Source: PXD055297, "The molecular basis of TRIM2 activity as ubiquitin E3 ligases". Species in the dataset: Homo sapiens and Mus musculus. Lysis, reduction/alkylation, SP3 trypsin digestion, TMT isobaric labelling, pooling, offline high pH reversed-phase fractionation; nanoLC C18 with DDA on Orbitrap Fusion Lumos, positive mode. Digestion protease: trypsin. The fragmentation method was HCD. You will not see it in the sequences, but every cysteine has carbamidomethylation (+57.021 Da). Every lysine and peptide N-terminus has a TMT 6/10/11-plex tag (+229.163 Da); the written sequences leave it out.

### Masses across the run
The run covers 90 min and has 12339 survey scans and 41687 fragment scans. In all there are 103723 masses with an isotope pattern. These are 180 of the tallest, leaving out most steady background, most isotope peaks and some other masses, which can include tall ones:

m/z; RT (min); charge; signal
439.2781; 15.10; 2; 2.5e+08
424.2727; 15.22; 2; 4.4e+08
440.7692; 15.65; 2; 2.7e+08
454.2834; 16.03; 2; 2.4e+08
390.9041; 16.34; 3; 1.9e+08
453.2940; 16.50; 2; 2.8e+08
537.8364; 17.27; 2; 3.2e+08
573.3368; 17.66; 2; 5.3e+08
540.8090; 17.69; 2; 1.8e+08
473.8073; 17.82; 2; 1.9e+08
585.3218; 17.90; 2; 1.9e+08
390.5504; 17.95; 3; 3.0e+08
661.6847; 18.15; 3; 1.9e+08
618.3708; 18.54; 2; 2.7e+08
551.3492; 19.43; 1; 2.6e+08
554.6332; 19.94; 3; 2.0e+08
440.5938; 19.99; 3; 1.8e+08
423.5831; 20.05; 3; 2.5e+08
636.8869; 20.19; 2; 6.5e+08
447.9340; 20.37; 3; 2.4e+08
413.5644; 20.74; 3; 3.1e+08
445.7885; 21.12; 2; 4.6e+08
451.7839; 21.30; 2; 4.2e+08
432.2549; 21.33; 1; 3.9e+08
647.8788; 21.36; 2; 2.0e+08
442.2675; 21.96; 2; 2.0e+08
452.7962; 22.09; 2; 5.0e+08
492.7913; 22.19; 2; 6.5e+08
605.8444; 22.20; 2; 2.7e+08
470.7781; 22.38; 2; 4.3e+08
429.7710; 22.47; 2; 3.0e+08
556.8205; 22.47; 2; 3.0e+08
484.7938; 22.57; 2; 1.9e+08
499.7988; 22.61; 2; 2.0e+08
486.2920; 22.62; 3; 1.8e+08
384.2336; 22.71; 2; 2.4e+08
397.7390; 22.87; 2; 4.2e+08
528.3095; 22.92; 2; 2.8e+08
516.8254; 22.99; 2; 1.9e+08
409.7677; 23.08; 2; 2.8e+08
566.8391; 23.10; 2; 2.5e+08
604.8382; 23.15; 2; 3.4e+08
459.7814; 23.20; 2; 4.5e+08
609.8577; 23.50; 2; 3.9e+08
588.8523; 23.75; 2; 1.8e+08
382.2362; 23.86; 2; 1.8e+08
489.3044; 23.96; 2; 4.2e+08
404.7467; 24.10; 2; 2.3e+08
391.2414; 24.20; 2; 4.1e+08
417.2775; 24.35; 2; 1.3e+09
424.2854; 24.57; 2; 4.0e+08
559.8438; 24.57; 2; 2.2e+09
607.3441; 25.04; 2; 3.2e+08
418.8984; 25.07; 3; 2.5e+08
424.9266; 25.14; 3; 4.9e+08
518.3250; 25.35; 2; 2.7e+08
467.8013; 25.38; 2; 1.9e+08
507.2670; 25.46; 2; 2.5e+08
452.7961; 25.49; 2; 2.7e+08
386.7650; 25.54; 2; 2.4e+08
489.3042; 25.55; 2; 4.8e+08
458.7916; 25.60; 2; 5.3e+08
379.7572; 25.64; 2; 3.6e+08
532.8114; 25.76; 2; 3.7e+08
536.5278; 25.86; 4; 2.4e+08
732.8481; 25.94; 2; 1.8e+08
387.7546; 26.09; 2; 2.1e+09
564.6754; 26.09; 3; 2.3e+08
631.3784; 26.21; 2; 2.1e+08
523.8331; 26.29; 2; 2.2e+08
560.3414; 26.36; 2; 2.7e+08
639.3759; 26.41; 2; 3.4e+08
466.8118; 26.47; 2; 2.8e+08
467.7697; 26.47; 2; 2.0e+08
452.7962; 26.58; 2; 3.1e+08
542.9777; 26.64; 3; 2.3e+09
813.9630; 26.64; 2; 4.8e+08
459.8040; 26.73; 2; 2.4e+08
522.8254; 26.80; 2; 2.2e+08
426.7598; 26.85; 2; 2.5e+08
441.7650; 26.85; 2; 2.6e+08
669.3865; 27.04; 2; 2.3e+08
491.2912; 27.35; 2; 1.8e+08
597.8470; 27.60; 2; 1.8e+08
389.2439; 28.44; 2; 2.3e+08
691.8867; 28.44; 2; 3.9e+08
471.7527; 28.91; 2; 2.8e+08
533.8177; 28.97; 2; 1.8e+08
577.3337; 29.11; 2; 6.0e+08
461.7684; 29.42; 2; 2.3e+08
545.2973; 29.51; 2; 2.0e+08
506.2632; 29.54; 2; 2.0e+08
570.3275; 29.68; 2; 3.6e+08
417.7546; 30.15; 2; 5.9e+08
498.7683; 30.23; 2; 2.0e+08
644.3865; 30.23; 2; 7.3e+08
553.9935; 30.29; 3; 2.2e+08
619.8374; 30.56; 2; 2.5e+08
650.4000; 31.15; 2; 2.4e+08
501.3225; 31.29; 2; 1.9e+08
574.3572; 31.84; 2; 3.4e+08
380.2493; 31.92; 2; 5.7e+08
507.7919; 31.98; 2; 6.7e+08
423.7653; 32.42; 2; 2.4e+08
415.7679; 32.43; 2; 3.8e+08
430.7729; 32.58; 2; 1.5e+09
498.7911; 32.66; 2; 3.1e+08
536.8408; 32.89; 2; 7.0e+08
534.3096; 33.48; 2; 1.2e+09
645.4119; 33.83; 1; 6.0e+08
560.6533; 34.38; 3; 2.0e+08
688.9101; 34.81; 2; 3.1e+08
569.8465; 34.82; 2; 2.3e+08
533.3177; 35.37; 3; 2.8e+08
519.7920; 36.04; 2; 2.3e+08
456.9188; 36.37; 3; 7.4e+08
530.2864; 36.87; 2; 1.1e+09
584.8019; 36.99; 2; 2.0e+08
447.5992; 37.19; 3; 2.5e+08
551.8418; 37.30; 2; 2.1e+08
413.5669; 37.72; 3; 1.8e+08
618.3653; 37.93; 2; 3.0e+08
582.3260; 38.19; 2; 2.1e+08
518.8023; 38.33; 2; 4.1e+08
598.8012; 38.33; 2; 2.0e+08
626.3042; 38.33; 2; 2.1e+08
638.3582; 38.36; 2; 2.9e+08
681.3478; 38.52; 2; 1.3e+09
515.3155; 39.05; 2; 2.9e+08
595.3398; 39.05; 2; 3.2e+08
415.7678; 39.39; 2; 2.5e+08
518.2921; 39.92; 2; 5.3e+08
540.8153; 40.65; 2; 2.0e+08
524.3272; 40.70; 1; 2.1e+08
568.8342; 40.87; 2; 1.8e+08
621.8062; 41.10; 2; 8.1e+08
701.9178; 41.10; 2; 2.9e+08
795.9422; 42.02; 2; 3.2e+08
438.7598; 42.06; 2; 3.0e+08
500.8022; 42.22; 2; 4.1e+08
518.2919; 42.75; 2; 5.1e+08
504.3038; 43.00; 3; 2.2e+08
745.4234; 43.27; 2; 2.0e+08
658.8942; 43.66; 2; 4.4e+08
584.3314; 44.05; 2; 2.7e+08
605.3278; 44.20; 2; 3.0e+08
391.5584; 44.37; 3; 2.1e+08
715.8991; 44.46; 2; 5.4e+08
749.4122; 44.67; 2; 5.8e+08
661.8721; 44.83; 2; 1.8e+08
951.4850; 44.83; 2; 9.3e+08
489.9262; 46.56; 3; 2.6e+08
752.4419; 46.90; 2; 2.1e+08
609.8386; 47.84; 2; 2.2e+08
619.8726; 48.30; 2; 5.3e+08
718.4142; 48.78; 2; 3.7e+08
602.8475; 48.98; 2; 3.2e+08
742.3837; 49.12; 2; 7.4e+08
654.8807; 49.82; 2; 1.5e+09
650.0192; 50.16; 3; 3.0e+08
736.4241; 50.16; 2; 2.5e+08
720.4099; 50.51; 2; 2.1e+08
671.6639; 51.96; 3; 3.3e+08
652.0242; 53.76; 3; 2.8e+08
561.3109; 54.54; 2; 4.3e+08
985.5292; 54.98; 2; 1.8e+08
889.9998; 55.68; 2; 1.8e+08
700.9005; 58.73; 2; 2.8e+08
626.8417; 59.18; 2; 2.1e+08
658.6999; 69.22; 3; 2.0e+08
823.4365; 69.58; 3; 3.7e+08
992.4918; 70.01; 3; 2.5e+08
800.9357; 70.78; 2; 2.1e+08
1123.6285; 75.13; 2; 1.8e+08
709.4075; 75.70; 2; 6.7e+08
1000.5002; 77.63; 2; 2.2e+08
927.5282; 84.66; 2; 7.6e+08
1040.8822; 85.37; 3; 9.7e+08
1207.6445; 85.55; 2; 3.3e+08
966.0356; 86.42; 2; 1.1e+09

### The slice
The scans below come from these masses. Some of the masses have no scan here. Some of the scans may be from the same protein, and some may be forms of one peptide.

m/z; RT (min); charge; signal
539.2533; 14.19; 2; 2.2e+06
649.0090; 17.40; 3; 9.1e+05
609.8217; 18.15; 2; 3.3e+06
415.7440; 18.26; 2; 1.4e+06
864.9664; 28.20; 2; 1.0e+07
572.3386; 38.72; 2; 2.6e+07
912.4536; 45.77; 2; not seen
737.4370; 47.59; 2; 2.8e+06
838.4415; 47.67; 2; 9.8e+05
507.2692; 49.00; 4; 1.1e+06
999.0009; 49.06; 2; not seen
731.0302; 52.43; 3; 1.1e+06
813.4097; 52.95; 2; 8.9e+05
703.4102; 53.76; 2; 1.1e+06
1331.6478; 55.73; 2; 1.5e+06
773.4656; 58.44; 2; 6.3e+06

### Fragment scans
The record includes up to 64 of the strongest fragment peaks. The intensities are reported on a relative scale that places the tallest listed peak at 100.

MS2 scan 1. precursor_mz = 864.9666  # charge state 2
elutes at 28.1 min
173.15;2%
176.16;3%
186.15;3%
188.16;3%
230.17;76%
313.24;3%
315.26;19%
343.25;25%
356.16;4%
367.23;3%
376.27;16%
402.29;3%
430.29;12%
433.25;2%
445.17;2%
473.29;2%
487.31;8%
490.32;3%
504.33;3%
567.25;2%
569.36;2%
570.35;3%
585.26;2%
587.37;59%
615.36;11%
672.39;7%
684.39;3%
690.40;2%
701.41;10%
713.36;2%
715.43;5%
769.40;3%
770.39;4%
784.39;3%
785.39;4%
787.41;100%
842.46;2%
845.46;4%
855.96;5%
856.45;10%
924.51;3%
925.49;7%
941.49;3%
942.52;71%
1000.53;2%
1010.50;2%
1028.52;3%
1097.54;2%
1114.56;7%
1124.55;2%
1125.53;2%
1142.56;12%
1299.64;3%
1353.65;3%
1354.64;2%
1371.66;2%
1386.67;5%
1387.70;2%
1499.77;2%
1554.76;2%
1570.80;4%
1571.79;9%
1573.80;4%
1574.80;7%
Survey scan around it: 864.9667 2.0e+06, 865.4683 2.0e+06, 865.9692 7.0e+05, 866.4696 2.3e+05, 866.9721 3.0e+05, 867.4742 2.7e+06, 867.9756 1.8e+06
Best match: LSGQGDPGSNPNK
Estimated probability: 99%
From: Heterogeneous nuclear ribonucleoprotein L (Hnrnpl, Q8R081)
Assigned peaks: cleaved tag at 230.17, a1 at 315.26, b1 at 343.25, PGSN internal at 356.16, y1 at 376.27, a2 at 402.29, b2 at 430.29, y2-17 at 473.29, b3 at 487.31, y2 at 490.32, PGSNPN internal at 567.25, y3-18 at 569.36, y3-17 at 570.35, y3 at 587.37, b4 at 615.36, b5 at 672.39, y4-17 at 684.39, y4 at 701.41, b6-18 at 769.40, b6-17 at 770.39, b6 at 787.41, y6 at 845.46, prec-18^2 at 855.96, prec-17^2 at 856.45, y7-18 at 924.51, y7-17 at 925.49, b8 at 941.49, y7 at 942.52, a9 at 1000.53, b9-18 at 1010.50, b9 at 1028.52, y9-17 at 1097.54, y9 at 1114.56, b10-18 at 1124.55, b10-17 at 1125.53, b10 at 1142.56, y11 at 1299.64, b12 at 1353.65, y12 at 1386.67

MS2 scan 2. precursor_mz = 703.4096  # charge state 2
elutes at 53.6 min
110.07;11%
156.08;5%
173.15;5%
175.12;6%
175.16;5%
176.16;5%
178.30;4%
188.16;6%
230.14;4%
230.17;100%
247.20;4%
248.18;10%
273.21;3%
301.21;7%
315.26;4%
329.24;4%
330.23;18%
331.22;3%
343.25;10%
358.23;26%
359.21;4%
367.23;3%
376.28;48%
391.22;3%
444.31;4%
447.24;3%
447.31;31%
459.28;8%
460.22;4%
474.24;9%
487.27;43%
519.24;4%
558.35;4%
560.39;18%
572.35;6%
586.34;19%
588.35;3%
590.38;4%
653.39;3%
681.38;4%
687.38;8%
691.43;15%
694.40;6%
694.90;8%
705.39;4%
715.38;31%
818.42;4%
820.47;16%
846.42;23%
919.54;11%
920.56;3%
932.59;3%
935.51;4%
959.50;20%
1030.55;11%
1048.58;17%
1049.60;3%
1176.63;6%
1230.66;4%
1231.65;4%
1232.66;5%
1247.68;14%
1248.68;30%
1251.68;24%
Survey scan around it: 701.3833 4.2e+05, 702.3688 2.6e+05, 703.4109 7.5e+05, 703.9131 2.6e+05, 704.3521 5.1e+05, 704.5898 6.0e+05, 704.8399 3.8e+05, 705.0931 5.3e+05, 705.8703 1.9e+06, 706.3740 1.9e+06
Best match: QEVEMLAK
Estimated probability: 99%
From: Ubinuclein-2 (Ubn2, Q80WC1)
Assigned peaks: cleaved tag at 230.17, a1 at 330.23, b1 at 358.23, y1 at 376.28, y2 at 447.31, a2 at 459.28, b2 at 487.27, a3 at 558.35, y3 at 560.39, b3 at 586.34, a4 at 687.38, y4 at 691.43, prec-18^2 at 694.40, prec-17^2 at 694.90, b4 at 715.38, a5 at 818.42, y5 at 820.47, b5 at 846.42, y6 at 919.54, b6 at 959.50, b7 at 1030.55, y7 at 1048.58

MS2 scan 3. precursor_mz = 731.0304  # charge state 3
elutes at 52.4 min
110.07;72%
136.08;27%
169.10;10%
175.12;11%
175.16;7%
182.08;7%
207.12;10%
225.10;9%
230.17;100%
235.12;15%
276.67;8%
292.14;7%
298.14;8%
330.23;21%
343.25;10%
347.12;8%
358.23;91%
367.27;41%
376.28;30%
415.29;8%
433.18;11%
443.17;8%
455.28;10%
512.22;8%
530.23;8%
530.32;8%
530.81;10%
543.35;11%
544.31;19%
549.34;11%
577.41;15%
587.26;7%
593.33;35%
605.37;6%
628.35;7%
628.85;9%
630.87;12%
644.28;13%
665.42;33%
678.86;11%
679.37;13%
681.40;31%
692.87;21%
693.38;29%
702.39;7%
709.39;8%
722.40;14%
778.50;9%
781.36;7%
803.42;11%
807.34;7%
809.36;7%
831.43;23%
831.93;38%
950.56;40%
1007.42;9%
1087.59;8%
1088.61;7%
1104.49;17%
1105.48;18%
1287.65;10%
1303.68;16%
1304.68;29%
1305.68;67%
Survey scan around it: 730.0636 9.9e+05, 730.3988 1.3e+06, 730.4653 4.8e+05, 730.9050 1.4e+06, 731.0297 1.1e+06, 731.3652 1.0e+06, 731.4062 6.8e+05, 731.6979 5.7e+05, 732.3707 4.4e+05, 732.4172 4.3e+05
Best match: QPPLLGDHPAEYGGPHGGY
Estimated probability: 99%
From: Heterogeneous nuclear ribonucleoprotein L (Hnrnpl, Q8R081)
Assigned peaks: H immonium at 110.07, Y immonium at 136.08, y1 at 182.08, cleaved tag at 230.17, GPH internal at 292.14, PAE internal at 298.14, a1 at 330.23, b1 at 358.23, y4 at 433.18, b2 at 455.28, y5 at 530.23, b8^2 at 544.31, y6 at 587.26, PPLLGD internal at 593.33, b10^2 at 628.35, b10^2 isotope at 628.85, y7 at 644.28, b4 at 665.42, b11^2 at 692.87, b11^2 isotope at 693.38, b5 at 778.50, y8 at 807.34, b14^2 at 831.43, b14^2 isotope at 831.93, b7 at 950.56, y10 at 1007.42, b8 at 1087.59, y11 at 1104.49, y11 isotope at 1105.48

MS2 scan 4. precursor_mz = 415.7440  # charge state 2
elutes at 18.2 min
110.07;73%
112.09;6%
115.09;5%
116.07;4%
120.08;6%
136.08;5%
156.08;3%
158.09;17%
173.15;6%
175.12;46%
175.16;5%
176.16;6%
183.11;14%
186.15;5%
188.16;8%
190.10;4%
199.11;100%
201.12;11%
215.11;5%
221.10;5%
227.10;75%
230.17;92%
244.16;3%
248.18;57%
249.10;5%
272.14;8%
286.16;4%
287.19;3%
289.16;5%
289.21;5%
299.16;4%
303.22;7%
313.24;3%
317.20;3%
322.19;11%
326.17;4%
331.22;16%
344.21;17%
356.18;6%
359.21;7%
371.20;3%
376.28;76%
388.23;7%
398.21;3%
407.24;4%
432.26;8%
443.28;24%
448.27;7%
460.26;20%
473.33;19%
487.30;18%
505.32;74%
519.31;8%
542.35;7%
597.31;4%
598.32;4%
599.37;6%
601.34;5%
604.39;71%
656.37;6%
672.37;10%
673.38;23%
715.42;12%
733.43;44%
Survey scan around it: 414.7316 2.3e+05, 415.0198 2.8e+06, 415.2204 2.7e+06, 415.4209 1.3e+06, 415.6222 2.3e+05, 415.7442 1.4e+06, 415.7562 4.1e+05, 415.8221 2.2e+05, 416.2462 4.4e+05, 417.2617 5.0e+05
Best match: no reliable match

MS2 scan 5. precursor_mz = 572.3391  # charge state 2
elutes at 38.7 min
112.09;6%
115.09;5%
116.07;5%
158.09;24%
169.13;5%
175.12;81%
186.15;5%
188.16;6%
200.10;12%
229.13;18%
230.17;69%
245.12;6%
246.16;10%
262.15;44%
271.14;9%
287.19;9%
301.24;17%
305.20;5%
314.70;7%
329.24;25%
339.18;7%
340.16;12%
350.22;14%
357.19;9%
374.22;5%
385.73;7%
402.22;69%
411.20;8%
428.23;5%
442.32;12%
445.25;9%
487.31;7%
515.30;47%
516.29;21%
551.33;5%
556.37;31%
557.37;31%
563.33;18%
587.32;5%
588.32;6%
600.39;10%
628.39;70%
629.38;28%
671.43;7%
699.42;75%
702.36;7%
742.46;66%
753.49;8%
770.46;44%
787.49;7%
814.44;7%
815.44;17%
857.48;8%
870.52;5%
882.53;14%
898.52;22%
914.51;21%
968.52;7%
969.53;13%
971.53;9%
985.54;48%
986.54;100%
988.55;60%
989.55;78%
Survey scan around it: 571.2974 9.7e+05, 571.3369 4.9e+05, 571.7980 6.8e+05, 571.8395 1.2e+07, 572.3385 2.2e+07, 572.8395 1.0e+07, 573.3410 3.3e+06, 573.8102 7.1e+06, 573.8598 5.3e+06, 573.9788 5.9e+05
Best match: GDLIAAQAR
Estimated probability: 50%
Other contenders: GDLLAAQAR 50%
From: Prelamin-A/C (Lmna, P48678)
Assigned peaks, taking the likeliest candidate: R-17 immonium at 112.09, y1-17 at 158.09, y1 at 175.12, AQ internal at 200.10, y2-17 at 229.13, cleaved tag at 230.17, y2 at 246.16, AAQ internal at 271.14, b1 at 287.19, y3-17 at 357.19, y3 at 374.22, b2 at 402.22, y4-17 at 428.23, y4 at 445.25, a3 at 487.31, b3 at 515.30, y5 at 516.29, prec-18^2 at 563.33, a4 at 600.39, b4 at 628.39, a5 at 671.43, b5 at 699.42, y7 at 742.46, b6 at 770.46, y8 at 857.48, a7 at 870.52, b7 at 898.52

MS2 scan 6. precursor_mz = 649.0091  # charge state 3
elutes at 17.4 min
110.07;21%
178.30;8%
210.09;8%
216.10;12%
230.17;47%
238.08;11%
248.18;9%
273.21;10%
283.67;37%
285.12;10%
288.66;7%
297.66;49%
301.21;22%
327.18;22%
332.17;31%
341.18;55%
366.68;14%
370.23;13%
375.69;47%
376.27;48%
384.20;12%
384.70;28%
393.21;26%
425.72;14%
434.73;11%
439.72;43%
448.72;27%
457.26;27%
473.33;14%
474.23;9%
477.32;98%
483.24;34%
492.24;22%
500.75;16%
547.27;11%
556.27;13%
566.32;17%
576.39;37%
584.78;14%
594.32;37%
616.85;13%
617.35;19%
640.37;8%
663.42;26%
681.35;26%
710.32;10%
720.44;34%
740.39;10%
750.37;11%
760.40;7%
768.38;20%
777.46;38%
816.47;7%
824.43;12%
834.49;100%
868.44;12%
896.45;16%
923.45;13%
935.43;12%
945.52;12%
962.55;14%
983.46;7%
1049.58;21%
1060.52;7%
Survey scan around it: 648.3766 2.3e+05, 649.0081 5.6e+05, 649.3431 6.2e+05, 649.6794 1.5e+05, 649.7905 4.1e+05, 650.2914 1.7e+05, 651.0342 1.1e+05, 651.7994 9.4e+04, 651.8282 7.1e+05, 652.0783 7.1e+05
Best match: AS(-h2o)SHSSQSQGGGSVTK
Estimated probability: 75%
Other contenders: ASS(-h2o)HSSQSQGGGSVTK 15%
From: Prelamin-A/C (Lmna, P48678)
Assigned peaks, taking the likeliest candidate: H immonium at 110.07, SQ internal at 216.10, cleaved tag at 230.17, a1 at 273.21, b4-18^2 at 288.66, b4^2 at 297.66, b1 at 301.21, b5-18^2 at 332.17, b5^2 at 341.18, b2 at 370.23, b6-18^2 at 375.69, y1 at 376.27, b6^2 at 384.70, b7-18^2 at 439.72, b7^2 at 448.72, b3 at 457.26, y2 at 477.32, b8-18^2 at 483.24, b8^2 at 492.24, b9-18^2 at 547.27, b9^2 at 556.27, a4 at 566.32, y3 at 576.39, b10^2 at 584.78, b4 at 594.32, y4 at 663.42, b5 at 681.35, y5 at 720.44, a6 at 740.39, b6-18 at 750.37, b6 at 768.38, y6 at 777.46, y7-18 at 816.47, y7 at 834.49, a7 at 868.44, b7 at 896.45, y8-17 at 945.52, y8 at 962.55, b8 at 983.46, y9 at 1049.58

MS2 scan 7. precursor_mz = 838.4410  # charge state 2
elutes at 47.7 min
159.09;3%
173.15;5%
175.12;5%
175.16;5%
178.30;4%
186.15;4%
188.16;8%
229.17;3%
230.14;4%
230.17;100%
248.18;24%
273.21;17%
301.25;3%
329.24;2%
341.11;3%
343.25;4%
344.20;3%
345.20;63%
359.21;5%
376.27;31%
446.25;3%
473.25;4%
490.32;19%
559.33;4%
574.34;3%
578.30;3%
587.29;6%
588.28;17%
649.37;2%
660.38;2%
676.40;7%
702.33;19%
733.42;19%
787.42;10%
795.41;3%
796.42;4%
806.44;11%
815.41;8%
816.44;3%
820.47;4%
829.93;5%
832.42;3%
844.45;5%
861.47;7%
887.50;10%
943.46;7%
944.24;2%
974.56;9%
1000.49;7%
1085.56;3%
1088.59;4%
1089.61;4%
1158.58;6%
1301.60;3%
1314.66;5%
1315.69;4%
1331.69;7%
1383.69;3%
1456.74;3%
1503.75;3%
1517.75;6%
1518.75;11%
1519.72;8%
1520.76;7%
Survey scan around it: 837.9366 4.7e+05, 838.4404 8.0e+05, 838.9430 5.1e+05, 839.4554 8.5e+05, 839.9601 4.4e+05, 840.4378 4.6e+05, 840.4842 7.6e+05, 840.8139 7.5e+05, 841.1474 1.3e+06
Best match: N(deam)QDNLQGWNK
Estimated probability: 99%
From: UMP-CMP kinase (Cmpk1, Q9DBP5)
Assigned peaks: W immonium at 159.09, cleaved tag at 230.17, b1 at 345.20, y1 at 376.27, b2 at 473.25, y2 at 490.32, b3 at 588.28, y3 at 676.40, b4 at 702.33, y4 at 733.42, a5 at 787.42, b5 at 815.41, prec-17^2 at 829.93, y5-17 at 844.45, y5 at 861.47, b6 at 943.46, y6 at 974.56, b7 at 1000.49, y7 at 1088.59, y9-17 at 1314.66, y9 at 1331.69

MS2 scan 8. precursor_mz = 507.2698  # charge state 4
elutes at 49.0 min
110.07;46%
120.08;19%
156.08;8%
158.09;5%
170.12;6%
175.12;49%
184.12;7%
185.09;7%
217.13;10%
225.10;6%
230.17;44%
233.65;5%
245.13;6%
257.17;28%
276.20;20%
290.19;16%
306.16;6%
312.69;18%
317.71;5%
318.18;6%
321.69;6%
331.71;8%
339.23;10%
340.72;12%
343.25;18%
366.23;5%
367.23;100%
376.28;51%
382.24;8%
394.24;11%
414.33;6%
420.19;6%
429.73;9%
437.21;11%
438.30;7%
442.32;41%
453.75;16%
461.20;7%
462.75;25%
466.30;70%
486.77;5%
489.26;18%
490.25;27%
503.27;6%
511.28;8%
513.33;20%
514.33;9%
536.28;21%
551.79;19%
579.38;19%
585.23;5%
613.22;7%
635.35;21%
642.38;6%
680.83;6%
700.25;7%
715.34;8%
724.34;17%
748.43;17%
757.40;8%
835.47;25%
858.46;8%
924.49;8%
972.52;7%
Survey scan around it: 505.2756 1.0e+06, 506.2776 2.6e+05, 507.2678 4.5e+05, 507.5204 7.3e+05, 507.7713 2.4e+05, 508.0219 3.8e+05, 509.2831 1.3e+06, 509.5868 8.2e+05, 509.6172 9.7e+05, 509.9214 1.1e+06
Best match: LVHTEDPFTDEHK
Estimated probability: 99%
From: Ubinuclein-2 (Ubn2, Q80WC1)
Assigned peaks: H immonium at 110.07, F immonium at 120.08, PF-28 internal at 217.13, cleaved tag at 230.17, PF internal at 245.13, y2^2 at 257.17, b3^2 at 290.19, y3-18^2 at 312.69, y3^2 at 321.69, b4-18^2 at 331.71, b4^2 at 340.72, b1 at 343.25, y1 at 376.28, a2 at 414.33, y5^2 at 429.73, b2 at 442.32, b6-18^2 at 453.75, DPFT internal at 461.20, b6^2 at 462.75, y6^2 at 503.27, b7^2 at 511.28, y2 at 513.33, y7^2 at 551.79, b3 at 579.38, y3 at 642.38, y10-18^2 at 715.34, y10^2 at 724.34, y4 at 757.40, b6 at 924.49

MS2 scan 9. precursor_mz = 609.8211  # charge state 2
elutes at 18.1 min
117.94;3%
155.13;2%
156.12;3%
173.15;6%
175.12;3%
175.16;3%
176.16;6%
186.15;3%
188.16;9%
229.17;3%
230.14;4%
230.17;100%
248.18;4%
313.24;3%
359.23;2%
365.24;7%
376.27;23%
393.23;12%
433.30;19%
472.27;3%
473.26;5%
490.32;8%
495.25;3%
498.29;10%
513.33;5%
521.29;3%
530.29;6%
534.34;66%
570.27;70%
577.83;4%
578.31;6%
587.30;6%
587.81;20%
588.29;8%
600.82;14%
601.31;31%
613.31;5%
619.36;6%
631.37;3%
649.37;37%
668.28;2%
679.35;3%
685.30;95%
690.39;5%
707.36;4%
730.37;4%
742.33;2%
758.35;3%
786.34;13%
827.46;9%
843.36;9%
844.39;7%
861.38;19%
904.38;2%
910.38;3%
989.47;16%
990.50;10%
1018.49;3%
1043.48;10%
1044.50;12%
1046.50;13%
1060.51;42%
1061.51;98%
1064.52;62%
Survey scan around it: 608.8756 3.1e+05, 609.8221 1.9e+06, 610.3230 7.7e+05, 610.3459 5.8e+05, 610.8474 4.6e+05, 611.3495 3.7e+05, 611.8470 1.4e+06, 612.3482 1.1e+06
Best match: unknown

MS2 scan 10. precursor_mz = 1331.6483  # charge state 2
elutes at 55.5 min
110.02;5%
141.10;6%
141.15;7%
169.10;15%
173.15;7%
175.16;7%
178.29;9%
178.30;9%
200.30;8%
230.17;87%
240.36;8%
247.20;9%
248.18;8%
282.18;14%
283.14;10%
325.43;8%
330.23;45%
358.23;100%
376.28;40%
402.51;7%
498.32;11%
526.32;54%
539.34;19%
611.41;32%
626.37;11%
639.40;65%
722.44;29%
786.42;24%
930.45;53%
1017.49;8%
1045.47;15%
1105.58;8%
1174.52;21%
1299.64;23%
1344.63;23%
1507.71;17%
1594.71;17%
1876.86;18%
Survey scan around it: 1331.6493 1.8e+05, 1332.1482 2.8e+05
Best match: QPAIM(ox)PGQSYGLEDGSCSYK
Estimated probability: 99%
From: Heterogeneous nuclear ribonucleoprotein L (Hnrnpl, Q8R081)
Assigned peaks: PA-28 internal at 141.10, PA internal at 169.10, cleaved tag at 230.17, PAI internal at 282.18, PGQ internal at 283.14, a1 at 330.23, b1 at 358.23, y1 at 376.28, a3 at 498.32, b3 at 526.32, y2 at 539.34, a4 at 611.41, y3 at 626.37, b4 at 639.40, b5-64 at 722.44, y6 at 930.45, y7 at 1045.47, y8 at 1174.52, prec-64^2 at 1299.64, y10 at 1344.63, y11 at 1507.71, y12 at 1594.71, y15 at 1876.86

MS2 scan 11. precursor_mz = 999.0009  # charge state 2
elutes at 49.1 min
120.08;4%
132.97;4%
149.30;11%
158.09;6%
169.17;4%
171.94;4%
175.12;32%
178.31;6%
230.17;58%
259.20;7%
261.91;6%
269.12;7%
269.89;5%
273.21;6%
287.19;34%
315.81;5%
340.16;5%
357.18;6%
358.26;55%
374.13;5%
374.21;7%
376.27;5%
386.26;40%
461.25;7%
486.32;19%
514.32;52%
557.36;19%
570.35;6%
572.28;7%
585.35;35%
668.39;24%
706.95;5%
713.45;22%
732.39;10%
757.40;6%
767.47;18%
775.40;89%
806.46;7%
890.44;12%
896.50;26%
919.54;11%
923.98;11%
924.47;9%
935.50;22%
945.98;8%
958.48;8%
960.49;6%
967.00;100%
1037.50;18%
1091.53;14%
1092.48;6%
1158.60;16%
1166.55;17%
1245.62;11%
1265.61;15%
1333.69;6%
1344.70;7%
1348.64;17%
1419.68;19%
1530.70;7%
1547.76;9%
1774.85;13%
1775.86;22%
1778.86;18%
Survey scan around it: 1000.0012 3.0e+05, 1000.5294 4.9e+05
Best match: GVQAM(ox)VEFDSVQSAQR
Estimated probability: 99%
From: Heterogeneous nuclear ribonucleoprotein L (Hnrnpl, Q8R081)
Assigned peaks: F immonium at 120.08, y1-17 at 158.09, y1 at 175.12, cleaved tag at 230.17, a1 at 259.20, b1 at 287.19, y3-17 at 357.18, a2 at 358.26, y3 at 374.21, b2 at 386.26, y4 at 461.25, a3 at 486.32, b3 at 514.32, a4 at 557.36, y5-17 at 572.28, b4 at 585.35, b5-64 at 668.39, b5 at 732.39, y7 at 775.40, y8 at 890.44, b7-64 at 896.50, b7 at 960.49, prec-64^2 at 967.00, y9 at 1037.50, y10 at 1166.55, b10-64 at 1245.62, y11 at 1265.61, b11-64 at 1344.70, y12-64 at 1348.64, y13-64 at 1419.68

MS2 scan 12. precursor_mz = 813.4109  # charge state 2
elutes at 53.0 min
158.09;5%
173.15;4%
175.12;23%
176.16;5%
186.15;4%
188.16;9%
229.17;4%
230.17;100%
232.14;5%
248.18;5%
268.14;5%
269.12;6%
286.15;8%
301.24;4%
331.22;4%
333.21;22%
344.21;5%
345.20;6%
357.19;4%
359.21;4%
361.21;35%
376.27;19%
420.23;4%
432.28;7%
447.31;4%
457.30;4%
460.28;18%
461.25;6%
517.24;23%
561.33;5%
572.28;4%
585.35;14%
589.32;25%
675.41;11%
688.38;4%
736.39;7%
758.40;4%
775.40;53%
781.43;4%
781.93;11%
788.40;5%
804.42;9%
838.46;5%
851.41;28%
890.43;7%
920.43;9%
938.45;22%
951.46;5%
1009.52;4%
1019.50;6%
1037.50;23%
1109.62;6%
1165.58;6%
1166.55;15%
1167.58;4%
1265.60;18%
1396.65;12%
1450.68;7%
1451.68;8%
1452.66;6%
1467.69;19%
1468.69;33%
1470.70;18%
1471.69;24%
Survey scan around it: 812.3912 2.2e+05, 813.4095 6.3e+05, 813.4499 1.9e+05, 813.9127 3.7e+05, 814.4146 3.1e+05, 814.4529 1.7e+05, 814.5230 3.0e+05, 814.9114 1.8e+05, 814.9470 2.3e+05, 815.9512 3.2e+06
Against scan 11, this peptide measures about 371.18 Da lighter. The peaks in common include that scan's y1, y4, y7, y8, y10 and y11. Shifted by that mass: scan 11's b5 to 361.21 (b1 here), b7 to 589.32 (b3 here).
Best match: MVEFDSVQSAQR
Estimated probability: 99%
From: Heterogeneous nuclear ribonucleoprotein L (Hnrnpl, Q8R081)
Assigned peaks: y1-17 at 158.09, y1 at 175.12, cleaved tag at 230.17, y2-17 at 286.15, a1 at 333.21, y3-17 at 357.19, b1 at 361.21, a2 at 432.28, b2 at 460.28, y4 at 461.25, a3 at 561.33, y5-17 at 572.28, b3 at 589.32, y6 at 688.38, b4 at 736.39, y7 at 775.40, prec-18^2 at 804.42, b5 at 851.41, y8 at 890.43, b6-18 at 920.43, b6 at 938.45, a7 at 1009.52, b7-18 at 1019.50, b7 at 1037.50, b8 at 1165.58, y10 at 1166.55, y11 at 1265.60, b11 at 1451.68

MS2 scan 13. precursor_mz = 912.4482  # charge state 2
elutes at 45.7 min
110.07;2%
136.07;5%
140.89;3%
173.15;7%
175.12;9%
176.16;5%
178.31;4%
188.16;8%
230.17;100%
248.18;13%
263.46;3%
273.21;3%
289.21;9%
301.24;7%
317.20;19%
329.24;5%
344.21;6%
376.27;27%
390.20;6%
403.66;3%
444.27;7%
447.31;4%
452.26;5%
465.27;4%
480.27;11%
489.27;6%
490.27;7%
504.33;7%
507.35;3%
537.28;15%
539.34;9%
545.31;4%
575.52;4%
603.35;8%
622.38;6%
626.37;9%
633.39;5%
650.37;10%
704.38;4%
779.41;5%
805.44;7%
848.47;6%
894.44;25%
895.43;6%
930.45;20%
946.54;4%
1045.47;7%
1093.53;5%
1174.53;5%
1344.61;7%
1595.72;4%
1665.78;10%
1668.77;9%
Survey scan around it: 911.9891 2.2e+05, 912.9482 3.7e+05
Relative to scan 10, this peptide measures about 838.40 Da lighter. Shared peaks include scan 10's y1, y2, y3, y6, y7, y8 and y10.
Best match: SYGLEDGSCSYK
Estimated probability: 99%
From: Heterogeneous nuclear ribonucleoprotein L (Hnrnpl, Q8R081)
Assigned peaks: Y immonium at 136.07, cleaved tag at 230.17, a1 at 289.21, b1 at 317.20, y1 at 376.27, a2 at 452.26, b2 at 480.27, b3 at 537.28, y2 at 539.34, a4 at 622.38, y3 at 626.37, b4 at 650.37, b5 at 779.41, b6 at 894.44, y6 at 930.45, y7 at 1045.47, y8 at 1174.53, y10 at 1344.61

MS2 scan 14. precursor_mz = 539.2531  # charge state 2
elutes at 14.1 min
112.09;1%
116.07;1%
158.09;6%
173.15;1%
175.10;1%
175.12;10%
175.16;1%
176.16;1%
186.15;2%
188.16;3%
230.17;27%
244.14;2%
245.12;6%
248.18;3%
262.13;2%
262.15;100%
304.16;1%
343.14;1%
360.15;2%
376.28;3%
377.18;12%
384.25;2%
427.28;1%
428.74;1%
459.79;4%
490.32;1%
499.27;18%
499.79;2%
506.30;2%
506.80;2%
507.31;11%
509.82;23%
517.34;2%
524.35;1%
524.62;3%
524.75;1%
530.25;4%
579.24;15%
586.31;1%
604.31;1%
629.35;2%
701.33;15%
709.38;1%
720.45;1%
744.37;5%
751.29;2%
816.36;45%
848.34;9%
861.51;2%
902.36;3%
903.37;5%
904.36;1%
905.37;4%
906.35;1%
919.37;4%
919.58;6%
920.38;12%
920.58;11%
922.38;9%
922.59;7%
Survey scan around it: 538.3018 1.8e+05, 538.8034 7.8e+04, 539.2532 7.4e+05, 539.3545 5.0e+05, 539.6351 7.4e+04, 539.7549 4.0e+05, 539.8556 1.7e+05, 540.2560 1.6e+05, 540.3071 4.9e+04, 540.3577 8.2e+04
Best match: PGDSDDSR
Estimated probability: 99%
From: Heterogeneous nuclear ribonucleoprotein L (Hnrnpl, Q8R081)
Assigned peaks: R-17 immonium at 112.09, y1-17 at 158.09, y1 at 175.12, cleaved tag at 230.17, y2-18 at 244.14, y2-17 at 245.12, y2 at 262.15, y3-17 at 360.15, y3 at 377.18, b2 at 384.25, b3 at 499.27, prec-18^2 at 530.25, y5 at 579.24, b4 at 586.31, b5 at 701.33, y7 at 751.29, b6 at 816.36

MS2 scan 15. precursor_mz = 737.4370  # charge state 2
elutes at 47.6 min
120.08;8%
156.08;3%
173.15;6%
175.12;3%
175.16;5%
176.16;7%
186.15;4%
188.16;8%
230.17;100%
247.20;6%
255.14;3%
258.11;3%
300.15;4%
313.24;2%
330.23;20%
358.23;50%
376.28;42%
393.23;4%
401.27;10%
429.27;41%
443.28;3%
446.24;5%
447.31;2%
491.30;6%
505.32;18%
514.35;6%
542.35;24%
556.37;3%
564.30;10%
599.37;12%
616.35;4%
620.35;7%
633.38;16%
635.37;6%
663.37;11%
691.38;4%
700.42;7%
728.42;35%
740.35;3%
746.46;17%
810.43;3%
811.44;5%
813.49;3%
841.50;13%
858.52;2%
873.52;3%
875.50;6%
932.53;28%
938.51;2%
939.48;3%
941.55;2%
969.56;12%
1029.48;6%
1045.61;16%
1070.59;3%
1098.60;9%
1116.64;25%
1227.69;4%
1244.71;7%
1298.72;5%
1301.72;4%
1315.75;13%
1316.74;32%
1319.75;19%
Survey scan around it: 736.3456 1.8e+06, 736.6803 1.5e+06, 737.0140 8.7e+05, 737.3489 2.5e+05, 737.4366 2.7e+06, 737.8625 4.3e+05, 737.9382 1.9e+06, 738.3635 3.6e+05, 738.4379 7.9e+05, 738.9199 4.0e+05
Best match: QALGELQEK
Estimated probability: 99%
From: FAD synthase (Flad1, Q8R123)
Assigned peaks: cleaved tag at 230.17, QE internal at 258.11, LGE internal at 300.15, a1 at 330.23, b1 at 358.23, y1 at 376.28, a2 at 401.27, b2 at 429.27, y2 at 505.32, a3 at 514.35, b3 at 542.35, b4 at 599.37, y3-17 at 616.35, y3 at 633.38, a5 at 700.42, b5 at 728.42, y4 at 746.46, b6 at 841.50, y5 at 875.50, y6 at 932.53, b7 at 969.56, y7 at 1045.61, b8 at 1098.60, y8 at 1116.64

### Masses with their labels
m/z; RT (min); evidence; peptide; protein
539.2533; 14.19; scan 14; PGDSDDSR; Hnrnpl
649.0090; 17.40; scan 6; AS(-h2o)SHSSQSQGGGSVTK (site uncertain); Lmna
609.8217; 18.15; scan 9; unlabelled; -
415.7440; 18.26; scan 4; unlabelled; -
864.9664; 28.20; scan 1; LSGQGDPGSNPNK; Hnrnpl
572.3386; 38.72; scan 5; GDLIAAQAR (I or L uncertain); Lmna
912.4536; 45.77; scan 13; SYGLEDGSCSYK; Hnrnpl
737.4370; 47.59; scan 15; QALGELQEK; Flad1
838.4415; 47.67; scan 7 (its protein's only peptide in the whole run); N(deam)QDNLQGWNK; Cmpk1 (rests on one peptide)
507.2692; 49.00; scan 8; LVHTEDPFTDEHK; Ubn2
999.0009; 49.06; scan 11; GVQAM(ox)VEFDSVQSAQR; Hnrnpl
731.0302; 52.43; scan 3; QPPLLGDHPAEYGGPHGGY; Hnrnpl
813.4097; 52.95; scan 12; MVEFDSVQSAQR; Hnrnpl
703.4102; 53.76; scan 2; QEVEMLAK; Ubn2
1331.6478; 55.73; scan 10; QPAIM(ox)PGQSYGLEDGSCSYK; Hnrnpl
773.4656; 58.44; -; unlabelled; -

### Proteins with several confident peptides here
- Scans 1, 3, 10, 11, 12, 13 and 14: 7 peptides of Heterogeneous nuclear ribonucleoprotein L (Hnrnpl, Q8R081). These scans cover residues 179-186, 228-243, 287-299, 303-321 and 453-472 of its 586 residues.
- Scans 2 and 8: 2 peptides of Ubinuclein-2 (Ubn2, Q80WC1). These scans cover residues 145-157 and 160-167 of its 1314 residues.
- Scans 5 and 6: 2 peptides of Prelamin-A/C (Lmna, P48678). These scans cover residues 125-133 and 402-417 of its 665 residues.